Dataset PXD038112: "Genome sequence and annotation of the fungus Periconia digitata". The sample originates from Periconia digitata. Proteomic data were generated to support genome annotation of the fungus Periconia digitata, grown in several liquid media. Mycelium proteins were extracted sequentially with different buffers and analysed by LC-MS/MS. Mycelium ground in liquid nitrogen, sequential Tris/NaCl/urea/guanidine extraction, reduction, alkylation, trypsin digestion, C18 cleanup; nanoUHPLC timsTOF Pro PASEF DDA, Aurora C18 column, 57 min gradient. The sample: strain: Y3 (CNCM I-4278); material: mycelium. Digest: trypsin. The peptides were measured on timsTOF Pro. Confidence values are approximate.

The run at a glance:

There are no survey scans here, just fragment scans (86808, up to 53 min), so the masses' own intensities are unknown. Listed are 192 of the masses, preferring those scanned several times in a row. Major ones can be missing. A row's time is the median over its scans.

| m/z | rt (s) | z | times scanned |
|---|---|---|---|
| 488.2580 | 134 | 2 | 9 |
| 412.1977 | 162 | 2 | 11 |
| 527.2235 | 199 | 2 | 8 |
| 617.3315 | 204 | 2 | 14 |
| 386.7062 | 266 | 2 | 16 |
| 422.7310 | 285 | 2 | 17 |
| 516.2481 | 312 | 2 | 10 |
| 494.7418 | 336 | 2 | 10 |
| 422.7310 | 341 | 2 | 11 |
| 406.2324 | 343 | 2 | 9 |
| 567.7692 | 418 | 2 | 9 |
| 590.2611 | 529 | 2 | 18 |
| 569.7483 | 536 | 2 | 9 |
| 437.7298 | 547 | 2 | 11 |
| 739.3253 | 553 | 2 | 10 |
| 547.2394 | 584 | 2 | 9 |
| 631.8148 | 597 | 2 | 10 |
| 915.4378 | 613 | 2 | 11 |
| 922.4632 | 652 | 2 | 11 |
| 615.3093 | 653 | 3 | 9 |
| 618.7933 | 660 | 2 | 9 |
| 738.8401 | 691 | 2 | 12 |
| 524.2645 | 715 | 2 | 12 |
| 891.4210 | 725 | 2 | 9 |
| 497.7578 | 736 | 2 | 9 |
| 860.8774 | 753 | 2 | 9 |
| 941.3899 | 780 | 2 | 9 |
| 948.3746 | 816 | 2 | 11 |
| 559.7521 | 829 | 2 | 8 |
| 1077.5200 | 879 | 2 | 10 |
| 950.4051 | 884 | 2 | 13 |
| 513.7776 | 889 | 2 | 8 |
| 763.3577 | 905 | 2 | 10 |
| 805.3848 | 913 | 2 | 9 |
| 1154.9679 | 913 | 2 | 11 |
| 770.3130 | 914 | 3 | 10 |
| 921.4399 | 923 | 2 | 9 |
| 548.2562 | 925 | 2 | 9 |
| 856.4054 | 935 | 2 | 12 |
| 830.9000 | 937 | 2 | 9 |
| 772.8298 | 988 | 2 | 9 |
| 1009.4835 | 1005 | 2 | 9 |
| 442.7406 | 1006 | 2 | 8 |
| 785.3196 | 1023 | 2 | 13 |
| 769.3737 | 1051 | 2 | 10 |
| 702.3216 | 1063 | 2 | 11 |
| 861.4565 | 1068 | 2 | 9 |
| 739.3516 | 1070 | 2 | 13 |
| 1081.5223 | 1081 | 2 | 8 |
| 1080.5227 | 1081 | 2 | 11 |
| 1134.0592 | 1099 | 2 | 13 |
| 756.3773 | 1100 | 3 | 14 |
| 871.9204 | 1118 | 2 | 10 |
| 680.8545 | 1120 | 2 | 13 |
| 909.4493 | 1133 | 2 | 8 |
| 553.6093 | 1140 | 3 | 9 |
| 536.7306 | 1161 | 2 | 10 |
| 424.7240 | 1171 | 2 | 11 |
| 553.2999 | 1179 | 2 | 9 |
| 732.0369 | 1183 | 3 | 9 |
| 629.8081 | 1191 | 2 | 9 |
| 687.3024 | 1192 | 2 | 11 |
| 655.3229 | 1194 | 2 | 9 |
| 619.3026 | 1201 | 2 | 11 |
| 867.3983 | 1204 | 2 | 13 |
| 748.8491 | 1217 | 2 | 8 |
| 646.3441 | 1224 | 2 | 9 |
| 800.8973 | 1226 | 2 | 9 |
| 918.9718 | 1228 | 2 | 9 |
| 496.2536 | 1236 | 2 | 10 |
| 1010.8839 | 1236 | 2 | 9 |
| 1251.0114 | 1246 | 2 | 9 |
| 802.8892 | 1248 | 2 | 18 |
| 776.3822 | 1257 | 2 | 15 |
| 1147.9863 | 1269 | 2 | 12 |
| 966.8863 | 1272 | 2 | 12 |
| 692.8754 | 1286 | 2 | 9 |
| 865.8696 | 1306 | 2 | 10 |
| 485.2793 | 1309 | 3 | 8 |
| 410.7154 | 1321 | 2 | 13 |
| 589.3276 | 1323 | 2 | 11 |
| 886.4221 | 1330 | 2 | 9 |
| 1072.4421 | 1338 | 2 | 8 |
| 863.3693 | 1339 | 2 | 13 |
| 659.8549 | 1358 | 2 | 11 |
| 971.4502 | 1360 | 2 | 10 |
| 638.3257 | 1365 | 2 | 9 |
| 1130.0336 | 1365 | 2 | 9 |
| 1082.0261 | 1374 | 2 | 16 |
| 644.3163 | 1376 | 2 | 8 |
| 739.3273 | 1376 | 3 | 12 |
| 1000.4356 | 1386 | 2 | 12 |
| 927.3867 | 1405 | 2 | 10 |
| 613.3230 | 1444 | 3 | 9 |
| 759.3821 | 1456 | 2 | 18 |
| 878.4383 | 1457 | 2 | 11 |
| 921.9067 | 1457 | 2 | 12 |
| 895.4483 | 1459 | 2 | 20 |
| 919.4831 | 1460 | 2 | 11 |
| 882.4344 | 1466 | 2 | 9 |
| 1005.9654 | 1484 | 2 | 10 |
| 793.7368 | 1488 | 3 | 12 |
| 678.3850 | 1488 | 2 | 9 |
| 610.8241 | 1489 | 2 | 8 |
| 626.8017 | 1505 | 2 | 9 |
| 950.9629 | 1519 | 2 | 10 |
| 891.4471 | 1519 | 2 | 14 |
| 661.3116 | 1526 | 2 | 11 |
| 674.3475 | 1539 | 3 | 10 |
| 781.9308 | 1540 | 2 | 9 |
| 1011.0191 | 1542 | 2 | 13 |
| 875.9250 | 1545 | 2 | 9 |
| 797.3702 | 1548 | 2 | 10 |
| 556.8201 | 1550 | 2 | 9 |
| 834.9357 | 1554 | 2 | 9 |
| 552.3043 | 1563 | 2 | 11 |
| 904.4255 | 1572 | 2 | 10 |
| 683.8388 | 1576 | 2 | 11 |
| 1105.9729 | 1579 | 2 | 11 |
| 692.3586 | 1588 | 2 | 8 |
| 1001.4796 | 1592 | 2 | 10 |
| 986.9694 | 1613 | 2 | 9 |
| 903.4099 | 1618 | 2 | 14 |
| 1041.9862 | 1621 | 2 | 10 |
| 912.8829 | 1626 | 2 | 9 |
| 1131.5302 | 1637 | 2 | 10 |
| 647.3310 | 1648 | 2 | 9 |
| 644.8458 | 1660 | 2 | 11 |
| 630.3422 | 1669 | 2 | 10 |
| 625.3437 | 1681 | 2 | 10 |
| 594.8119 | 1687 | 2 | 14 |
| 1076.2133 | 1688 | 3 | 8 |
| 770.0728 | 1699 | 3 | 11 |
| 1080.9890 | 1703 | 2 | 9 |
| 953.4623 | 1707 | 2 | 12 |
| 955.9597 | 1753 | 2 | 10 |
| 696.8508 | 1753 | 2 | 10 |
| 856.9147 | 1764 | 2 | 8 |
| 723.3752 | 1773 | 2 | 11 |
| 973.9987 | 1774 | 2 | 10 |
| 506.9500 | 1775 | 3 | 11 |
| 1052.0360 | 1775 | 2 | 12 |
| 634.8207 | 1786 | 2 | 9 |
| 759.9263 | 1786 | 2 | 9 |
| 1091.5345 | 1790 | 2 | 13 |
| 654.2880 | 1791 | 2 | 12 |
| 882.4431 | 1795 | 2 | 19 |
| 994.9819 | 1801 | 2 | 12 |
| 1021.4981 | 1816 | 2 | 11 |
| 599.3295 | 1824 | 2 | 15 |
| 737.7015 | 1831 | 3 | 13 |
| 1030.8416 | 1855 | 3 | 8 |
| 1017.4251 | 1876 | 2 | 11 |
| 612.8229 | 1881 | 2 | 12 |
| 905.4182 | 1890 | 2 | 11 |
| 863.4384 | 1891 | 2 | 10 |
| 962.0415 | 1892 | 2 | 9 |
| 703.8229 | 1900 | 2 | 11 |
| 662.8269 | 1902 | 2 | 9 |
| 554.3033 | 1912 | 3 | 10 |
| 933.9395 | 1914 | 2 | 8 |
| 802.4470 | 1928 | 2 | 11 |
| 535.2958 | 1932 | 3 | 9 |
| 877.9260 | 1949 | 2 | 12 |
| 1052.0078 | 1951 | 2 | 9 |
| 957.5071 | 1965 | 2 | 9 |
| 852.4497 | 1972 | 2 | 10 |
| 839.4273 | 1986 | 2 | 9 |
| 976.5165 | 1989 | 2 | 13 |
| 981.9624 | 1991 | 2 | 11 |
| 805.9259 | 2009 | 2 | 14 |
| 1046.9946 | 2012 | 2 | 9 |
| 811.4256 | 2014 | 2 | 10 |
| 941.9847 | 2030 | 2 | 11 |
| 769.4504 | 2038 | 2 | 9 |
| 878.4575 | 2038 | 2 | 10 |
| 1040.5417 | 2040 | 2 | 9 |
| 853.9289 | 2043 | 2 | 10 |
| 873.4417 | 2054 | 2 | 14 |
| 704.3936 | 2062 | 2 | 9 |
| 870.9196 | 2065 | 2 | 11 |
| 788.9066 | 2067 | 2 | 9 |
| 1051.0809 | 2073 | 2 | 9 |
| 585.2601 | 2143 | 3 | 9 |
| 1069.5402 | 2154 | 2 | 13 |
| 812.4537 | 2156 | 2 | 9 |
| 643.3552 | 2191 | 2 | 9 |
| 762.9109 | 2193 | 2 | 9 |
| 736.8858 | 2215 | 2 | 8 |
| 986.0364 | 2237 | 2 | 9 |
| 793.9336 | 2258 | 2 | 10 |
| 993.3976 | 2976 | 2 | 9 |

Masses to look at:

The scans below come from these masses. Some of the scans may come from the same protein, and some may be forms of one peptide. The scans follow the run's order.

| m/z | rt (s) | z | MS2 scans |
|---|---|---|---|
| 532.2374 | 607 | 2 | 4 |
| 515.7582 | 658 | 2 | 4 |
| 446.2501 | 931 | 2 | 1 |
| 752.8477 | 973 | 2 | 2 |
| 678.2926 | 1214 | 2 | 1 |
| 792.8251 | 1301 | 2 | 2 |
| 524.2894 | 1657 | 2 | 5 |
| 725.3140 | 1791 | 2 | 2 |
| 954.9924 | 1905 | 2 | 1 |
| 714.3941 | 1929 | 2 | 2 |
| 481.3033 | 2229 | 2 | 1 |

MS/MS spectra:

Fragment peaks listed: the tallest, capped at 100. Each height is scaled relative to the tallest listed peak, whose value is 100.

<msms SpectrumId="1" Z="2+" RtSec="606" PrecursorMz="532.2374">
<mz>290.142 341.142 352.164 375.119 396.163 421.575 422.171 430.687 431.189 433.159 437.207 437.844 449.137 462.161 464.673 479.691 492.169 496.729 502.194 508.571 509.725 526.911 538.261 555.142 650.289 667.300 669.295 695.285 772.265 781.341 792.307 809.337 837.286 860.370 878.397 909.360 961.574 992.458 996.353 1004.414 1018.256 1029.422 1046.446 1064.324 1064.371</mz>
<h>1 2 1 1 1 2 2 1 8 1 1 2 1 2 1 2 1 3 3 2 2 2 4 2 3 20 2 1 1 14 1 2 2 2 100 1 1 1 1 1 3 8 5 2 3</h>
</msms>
What it could be:
1. ANPNETFDR (0.99)
Annotated peaks:
878.397	y7
667.300	y5
781.341	y6
431.189	y7-NH3++
538.261	y4
650.289	y5-NH3
496.729	y8++
860.370	y7-H2O
341.142	int. PNE
992.458	y8
437.207	y3
290.142	y2

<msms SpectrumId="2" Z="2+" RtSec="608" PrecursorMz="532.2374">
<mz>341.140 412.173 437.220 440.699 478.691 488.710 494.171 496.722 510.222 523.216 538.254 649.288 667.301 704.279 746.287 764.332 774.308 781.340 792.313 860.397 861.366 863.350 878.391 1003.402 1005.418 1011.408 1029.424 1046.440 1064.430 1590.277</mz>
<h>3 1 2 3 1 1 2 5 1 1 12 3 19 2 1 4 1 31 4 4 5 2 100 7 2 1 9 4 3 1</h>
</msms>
The same precursor as scan 1 and at about the same time. Recurring here: that scan's y4, y5, y6, y7 and y8++.
What it could be:
1. ANPNETFDR (0.99)
Annotated peaks:
878.391	y7
781.340	y6
667.301	y5
538.254	y4
861.366	y7-NH3
496.722	y8++
860.397	y7-H2O
649.288	y5-H2O
341.140	int. PNE
704.279	int. PNETFD

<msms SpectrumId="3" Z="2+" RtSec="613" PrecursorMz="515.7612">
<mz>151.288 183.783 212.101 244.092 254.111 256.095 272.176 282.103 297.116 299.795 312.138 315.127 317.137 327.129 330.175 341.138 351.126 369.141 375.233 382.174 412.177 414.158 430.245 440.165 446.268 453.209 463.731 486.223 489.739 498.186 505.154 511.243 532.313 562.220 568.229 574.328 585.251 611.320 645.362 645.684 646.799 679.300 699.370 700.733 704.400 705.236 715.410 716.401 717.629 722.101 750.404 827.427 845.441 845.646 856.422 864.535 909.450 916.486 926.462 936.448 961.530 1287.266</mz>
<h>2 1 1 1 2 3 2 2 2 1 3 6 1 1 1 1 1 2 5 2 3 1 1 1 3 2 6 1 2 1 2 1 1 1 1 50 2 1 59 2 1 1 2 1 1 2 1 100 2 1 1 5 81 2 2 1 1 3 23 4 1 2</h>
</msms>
What it could be:
1. NAEAAGAASLR (0.99)
Annotated peaks:
716.401	y8
845.441	y9
645.362	y7
574.328	y6
315.127	b3
827.427	y9-H2O
375.233	y3
446.268	y4
916.486	y10
856.422	b10
699.370	y8-NH3
369.141	b4-NH3
297.116	b3-H2O
585.251	b7
568.229	b7-NH3

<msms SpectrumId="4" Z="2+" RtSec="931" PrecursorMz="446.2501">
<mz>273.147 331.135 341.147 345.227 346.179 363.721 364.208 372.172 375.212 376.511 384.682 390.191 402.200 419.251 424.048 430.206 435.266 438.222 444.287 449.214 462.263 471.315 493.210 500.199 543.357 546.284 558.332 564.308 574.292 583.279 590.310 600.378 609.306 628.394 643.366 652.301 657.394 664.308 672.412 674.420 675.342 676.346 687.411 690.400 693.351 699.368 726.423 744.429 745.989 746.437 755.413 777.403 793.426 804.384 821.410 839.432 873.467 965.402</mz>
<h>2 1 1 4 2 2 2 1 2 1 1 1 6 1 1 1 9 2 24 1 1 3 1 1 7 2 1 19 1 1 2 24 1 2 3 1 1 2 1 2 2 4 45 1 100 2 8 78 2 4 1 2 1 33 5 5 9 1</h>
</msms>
What it could be:
1. FGSGVVVAR (0.99)
Annotated peaks:
744.429	y8
687.411	y7
444.287	y4
600.378	y6
726.423	y8-H2O
543.357	y5
345.227	y3
364.208	y8-NH3++
699.368	b8-H2O
430.206	b5-H2O
331.135	b4-H2O

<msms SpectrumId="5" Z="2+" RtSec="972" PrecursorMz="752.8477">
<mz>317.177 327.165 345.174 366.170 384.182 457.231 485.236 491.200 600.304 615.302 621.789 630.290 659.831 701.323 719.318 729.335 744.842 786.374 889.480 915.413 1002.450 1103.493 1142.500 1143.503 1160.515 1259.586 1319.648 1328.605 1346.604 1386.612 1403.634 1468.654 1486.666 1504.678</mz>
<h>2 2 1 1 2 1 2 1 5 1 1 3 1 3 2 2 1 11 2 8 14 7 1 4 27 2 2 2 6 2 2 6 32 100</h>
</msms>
What it could be:
1. TGSVGTSEGEYVYR (0.99)
Annotated peaks:
1504.678	prec
1160.515	y10
1002.450	y8
786.374	y6
915.413	y7
1103.493	y9
1346.604	y12
600.304	y4
1143.503	y10-NH3
630.290	y11++
719.318	b8
1403.634	y13
327.165	b4-H2O
1328.605	y12-H2O
317.177	a4
485.236	b6-H2O
1386.612	y13-NH3
384.182	b5-H2O
1259.586	y11
1142.500	y10-H2O
345.174	b4
621.789	y11-NH3++

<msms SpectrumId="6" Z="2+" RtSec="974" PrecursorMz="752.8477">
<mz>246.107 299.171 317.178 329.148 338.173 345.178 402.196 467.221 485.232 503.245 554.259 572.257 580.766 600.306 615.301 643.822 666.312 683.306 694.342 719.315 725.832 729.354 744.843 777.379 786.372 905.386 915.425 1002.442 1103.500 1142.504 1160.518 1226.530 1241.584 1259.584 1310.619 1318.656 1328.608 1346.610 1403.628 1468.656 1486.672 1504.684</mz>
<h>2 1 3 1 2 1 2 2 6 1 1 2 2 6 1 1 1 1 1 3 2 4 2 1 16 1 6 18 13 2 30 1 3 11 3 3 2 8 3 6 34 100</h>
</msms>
Same precursor as scan 5 and at about the same time. Recurring here: scan 5's y6, y7, y8, y9, y10, y11, y12 and y13.
What it could be:
1. TGSVGTSEGEYVYR (0.99)
Annotated peaks:
1504.684	prec
1160.518	y10
1002.442	y8
786.372	y6
1103.500	y9
1259.584	y11
1346.610	y12
485.232	b6-H2O
915.425	y7
600.306	y4
729.354	y5
719.315	b8
1241.584	y11-H2O
1403.628	y13
317.178	a4
580.766	y10++
402.196	b5
572.257	b7-H2O
1328.608	y12-H2O
246.107	b3
1142.504	y10-H2O
345.178	b4
905.386	b10
503.245	b6

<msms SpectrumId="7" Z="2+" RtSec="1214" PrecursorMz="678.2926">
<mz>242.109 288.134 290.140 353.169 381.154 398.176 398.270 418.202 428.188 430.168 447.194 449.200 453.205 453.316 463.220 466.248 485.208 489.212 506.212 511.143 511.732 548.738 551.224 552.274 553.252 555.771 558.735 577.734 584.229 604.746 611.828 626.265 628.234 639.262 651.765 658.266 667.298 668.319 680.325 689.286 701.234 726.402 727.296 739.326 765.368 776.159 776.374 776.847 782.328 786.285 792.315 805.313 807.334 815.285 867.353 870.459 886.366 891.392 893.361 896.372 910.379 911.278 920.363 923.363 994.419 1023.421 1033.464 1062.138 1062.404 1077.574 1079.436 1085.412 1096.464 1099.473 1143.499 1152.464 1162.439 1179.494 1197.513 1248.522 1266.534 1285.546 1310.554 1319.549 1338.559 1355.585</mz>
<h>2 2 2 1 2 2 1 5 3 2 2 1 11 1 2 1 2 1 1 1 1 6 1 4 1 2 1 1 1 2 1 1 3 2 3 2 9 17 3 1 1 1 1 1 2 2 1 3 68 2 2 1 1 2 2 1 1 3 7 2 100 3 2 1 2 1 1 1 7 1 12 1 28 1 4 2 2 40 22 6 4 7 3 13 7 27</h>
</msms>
What it could be:
1. ASTWQDDVYDR (0.99)
Annotated peaks:
910.379	y7
782.328	y6
1179.494	y9-H2O
1096.464	y8
1355.585	prec
1197.513	y9
1079.436	y8-NH3
453.205	y3
667.298	y5
893.361	y7-NH3
548.738	y8++
1266.534	y10-H2O
552.274	y4
428.188	b4-H2O
242.109	b3-H2O
430.168	int. WQD
288.134	int. TW
689.286	b6

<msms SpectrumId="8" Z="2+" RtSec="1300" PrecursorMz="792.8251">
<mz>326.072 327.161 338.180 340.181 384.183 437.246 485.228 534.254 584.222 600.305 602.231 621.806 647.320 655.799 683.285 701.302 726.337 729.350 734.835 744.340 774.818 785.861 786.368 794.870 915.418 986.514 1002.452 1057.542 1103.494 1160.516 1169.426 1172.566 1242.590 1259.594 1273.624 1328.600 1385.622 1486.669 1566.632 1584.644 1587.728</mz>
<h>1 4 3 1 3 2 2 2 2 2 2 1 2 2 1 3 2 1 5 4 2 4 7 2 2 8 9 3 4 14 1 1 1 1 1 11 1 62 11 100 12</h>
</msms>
Compared with scan 5, this peptide measures about 79.95 Da heavier. Recurring here: scan 5's y4, y6, y7, y8, y9, y10 and y11.
What it could be:
1. TGS[Phospho]VGTSEGEYVYR (0.95)
2. T[Phospho]GSVGTSEGEYVYR (0.05)
The fragments leave the site open.
Annotated peaks for the first candidate:
1584.644	prec
1160.516	y10
1328.600	y12-H3PO4
1002.452	y8
786.368	y6
1103.494	y9
327.161	b4-H3PO4
701.302	b8-H3PO4
338.180	y2
384.183	b5-H3PO4
485.228	b6-H3PO4
915.418	y7
437.246	y3
600.305	y4
1259.594	y11
729.350	y5
1385.622	y13-H3PO4
326.072	b3

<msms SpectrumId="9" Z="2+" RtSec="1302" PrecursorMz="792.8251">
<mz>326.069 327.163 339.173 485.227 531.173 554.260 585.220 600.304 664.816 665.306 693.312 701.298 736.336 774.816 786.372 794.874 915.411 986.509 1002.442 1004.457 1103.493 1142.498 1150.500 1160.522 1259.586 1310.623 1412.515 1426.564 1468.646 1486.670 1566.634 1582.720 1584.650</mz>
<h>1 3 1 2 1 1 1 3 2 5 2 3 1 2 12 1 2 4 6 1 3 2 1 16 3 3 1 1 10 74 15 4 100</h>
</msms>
Same precursor as scan 8 and at about the same time. Recurring here: that scan's b3, y4, y6, y7, y8, y9, y10 and y11.
What it could be:
1. TGS[Phospho]VGTSEGEYVYR (0.95)
Annotated peaks:
1584.650	prec
1160.522	y10
786.372	y6
1002.442	y8
1103.493	y9
600.304	y4
701.298	b8-H3PO4
1259.586	y11
327.163	b4-H3PO4
664.816	y12-H3PO4++
915.411	y7
693.312	y13-H3PO4++
1142.498	y10-H2O
485.227	b6-H3PO4
1426.564	y12
326.069	b3

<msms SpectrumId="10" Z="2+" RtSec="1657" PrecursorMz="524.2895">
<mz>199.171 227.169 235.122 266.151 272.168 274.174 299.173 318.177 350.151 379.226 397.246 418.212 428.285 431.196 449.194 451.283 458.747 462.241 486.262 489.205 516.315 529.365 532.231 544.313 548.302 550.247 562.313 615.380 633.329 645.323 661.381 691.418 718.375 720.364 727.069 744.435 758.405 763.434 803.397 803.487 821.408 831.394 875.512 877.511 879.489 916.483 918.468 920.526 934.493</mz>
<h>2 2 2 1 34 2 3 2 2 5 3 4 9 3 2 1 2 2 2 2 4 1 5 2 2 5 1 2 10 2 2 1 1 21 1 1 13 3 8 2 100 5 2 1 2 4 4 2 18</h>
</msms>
What it could be:
1. ILTSFVDPR (0.99)
Annotated peaks:
821.408	y7
272.168	y2
720.364	y6
934.493	y8
758.405	b7-H2O
633.329	y5
803.397	y7-H2O
916.483	y8-H2O
397.246	b4-H2O
458.747	y8-H2O++
235.122	y4-NH3++
486.262	y4
661.381	b6
227.169	b2
544.313	b5-H2O
562.313	b5

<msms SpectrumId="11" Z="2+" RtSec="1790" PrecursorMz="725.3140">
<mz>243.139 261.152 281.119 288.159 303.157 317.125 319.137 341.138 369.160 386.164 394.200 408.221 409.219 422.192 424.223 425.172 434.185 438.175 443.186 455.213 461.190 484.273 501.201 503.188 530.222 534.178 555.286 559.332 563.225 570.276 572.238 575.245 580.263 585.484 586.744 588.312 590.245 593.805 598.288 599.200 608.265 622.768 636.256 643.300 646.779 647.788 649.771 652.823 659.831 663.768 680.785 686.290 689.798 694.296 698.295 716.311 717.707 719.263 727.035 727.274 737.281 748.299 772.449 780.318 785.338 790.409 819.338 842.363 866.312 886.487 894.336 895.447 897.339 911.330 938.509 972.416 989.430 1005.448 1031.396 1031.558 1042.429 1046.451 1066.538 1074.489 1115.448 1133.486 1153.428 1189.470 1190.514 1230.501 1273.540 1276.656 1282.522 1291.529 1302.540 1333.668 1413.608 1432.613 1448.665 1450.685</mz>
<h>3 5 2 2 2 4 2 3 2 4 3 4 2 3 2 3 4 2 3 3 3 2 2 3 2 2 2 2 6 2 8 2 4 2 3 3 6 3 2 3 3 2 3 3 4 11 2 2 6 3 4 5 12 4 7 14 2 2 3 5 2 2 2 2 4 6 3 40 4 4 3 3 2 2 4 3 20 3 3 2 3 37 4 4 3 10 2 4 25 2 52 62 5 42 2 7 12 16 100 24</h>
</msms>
What it could be:
1. ASTGSGFGDDFFGGK (0.99)
Annotated peaks:
1273.540	y13-H2O
1291.529	y13
842.363	y8
1046.451	y10
1190.514	y12
989.430	y9
716.311	prec-H2O++
689.798	y14++
1133.486	y11
590.245	b7-H2O
261.152	y3
386.164	b5-H2O
680.785	y14-H2O++
785.338	y7
1189.470	b12
408.221	y4
608.265	b7
972.416	y9-NH3
586.744	y12-H2O++
461.190	b6
443.186	b6-H2O
1042.429	b11
555.286	y5
780.318	b9

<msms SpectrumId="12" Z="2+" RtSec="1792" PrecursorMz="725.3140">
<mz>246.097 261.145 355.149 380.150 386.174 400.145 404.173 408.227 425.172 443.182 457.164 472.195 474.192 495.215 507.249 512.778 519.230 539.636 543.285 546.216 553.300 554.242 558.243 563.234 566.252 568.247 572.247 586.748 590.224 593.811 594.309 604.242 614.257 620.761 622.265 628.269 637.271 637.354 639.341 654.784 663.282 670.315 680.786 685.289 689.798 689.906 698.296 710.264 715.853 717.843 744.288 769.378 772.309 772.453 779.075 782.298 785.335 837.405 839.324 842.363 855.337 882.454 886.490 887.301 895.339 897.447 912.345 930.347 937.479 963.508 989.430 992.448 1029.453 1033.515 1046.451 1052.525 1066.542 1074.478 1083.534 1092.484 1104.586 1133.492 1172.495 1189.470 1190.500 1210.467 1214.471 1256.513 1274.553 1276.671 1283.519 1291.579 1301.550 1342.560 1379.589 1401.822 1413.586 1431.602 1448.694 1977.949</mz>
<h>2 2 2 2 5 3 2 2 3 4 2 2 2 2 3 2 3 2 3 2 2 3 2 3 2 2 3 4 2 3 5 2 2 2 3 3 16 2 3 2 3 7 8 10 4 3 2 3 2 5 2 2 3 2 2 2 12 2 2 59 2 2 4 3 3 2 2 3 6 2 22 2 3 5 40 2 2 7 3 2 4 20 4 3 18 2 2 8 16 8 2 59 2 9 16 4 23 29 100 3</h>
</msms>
Same precursor as scan 11 and at about the same time. The peaks in common include scan 11's y4, y7, y8, y9, y10, y11, y12 and y14++.
What it could be:
1. ASTGSGFGDDFFGGK (0.99)
Annotated peaks:
1291.579	y13
842.363	y8
1046.451	y10
989.430	y9
1133.492	y11
1190.500	y12
1274.553	y13-NH3
637.271	y13-H2O++
785.335	y7
680.786	y14-H2O++
670.315	y6
386.174	b5-H2O
586.748	y12-H2O++
689.798	y14++
1172.495	y12-H2O
443.182	b6-H2O
1189.470	b12
895.339	b10
404.173	b5
495.215	y9++
408.227	y4
558.243	y11-H2O++

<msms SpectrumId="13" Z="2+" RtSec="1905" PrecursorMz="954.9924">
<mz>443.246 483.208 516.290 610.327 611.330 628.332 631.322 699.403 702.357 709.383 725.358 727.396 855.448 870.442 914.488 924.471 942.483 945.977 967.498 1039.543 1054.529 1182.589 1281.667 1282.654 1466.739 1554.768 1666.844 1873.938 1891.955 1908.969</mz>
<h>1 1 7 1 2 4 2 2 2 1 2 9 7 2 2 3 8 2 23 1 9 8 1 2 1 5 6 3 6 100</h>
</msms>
What it could be:
1. ELLSGQVQSPPAADPLMR (0.99)
Annotated peaks:
1908.969	prec
967.498	y9
727.396	b7
1054.529	y10
1182.589	y11
942.483	b9
516.290	y4
855.448	b8
1666.844	y16
628.332	b6
924.471	b9-H2O
725.358	y14-NH3++
870.442	y8
914.488	a9
631.322	y5
702.357	y6
945.977	prec-H2O++
699.403	a7
1281.667	y12
1466.739	y14
443.246	b4
709.383	b7-H2O
1039.543	b10
610.327	b6-H2O

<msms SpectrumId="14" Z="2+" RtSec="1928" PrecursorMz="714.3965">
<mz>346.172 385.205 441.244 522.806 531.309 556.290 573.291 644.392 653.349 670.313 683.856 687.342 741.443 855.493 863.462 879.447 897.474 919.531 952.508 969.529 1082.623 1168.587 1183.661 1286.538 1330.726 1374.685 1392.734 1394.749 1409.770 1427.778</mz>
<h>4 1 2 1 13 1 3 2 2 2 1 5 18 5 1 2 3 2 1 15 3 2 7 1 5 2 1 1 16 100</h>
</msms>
What it could be:
1. PFTINNPLPSSLK (0.99)
Annotated peaks:
1427.778	prec
741.443	y7
969.529	y9
531.309	y5
1183.661	y11
687.342	b6
855.493	y8
1330.726	y12
346.172	b3
1082.623	y10
897.474	b8
573.291	b5
670.313	b6-NH3
441.244	b4-H2O
644.392	y6
1168.587	b11
385.205	int. LPSS
952.508	y9-NH3

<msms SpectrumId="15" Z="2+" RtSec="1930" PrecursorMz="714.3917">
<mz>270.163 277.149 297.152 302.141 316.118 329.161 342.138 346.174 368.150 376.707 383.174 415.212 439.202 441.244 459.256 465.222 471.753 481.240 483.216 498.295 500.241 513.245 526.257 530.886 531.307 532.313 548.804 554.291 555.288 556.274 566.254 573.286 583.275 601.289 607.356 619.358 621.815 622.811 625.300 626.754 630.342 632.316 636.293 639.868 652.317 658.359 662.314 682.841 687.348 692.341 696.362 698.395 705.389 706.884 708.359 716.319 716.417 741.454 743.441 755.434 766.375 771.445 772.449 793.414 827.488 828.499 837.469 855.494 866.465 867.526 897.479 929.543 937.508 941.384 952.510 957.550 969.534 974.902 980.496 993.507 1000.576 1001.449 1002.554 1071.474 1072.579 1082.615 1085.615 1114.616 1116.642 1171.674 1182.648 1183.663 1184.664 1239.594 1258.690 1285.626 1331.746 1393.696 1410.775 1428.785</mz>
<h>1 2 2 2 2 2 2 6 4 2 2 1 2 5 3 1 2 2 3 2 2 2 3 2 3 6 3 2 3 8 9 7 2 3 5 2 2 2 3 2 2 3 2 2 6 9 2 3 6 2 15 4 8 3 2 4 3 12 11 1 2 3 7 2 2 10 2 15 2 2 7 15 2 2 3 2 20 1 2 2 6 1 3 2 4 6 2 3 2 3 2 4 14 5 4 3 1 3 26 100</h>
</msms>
Same precursor as scan 14 and at about the same time. Recurring here: scan 14's b6, b8, y5, y7, y8, y9, y10 and y11.
What it could be:
1. PFTINNPLPSSLK (0.99)
Annotated peaks:
969.534	y9
855.494	y8
741.454	y7
556.274	b5-NH3
705.389	prec-H2O++
897.479	b8
346.174	b3
1082.615	y10
687.348	b6
441.244	b4-H2O
1183.663	y11
459.256	b4
555.288	b5-H2O
531.307	y5
952.510	y9-NH3
837.469	y8-H2O
766.375	b7-H2O

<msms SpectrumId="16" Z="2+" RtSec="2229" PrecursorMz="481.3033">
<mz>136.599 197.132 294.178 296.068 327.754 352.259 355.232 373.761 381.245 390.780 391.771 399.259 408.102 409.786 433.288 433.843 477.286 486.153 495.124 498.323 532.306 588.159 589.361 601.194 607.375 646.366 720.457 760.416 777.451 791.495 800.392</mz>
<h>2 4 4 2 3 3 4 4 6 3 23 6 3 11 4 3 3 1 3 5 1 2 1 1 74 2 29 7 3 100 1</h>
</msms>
What it could be:
1. GLAILTVFK (0.99)
Annotated peaks:
791.495	y7
607.375	y5
720.457	y6
399.259	int. AILT
294.178	y2
355.232	b4
589.361	y5-H2O

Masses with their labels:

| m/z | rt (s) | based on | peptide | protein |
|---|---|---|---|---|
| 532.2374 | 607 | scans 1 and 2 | ANPNETFDR | SH3 domain-containing protein (A0A9W4U964) |
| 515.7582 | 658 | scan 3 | NAEAAGAASLR | SH3 domain-containing protein (A0A9W4U964) |
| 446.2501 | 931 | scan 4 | FGSGVVVAR | SH3 domain-containing protein (A0A9W4U964) |
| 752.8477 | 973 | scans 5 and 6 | TGSVGTSEGEYVYR | SH3 domain-containing protein (A0A9W4U964) |
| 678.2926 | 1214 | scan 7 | ASTWQDDVYDR | SH3 domain-containing protein (A0A9W4U964) |
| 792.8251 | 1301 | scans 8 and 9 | TGS[Phospho]VGTSEGEYVYR | SH3 domain-containing protein (A0A9W4U964) |
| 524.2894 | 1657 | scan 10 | ILTSFVDPR | SH3 domain-containing protein (A0A9W4U964) |
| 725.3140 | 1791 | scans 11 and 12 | ASTGSGFGDDFFGGK | SH3 domain-containing protein (A0A9W4U964) |
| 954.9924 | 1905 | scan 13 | ELLSGQVQSPPAADPLMR | SH3 domain-containing protein (A0A9W4U964) |
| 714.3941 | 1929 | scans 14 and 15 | PFTINNPLPSSLK | SH3 domain-containing protein (A0A9W4U964) |
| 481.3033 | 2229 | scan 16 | GLAILTVFK | SH3 domain-containing protein (A0A9W4U964) |

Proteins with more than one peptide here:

- Scans 1, 2, 3, 4, 5, 6, 7, 8, 9, 10, 11, 12, 13, 14, 15 and 16: 10 peptides of SH3 domain-containing protein (PDIGIT_LOCUS4798, A0A9W4U964). These scans cover residues 2-14, 23-31, 50-58, 67-75, 140-150, 194-211, 264-277, 283-293, 308-316 and 325-339 of its 409 residues.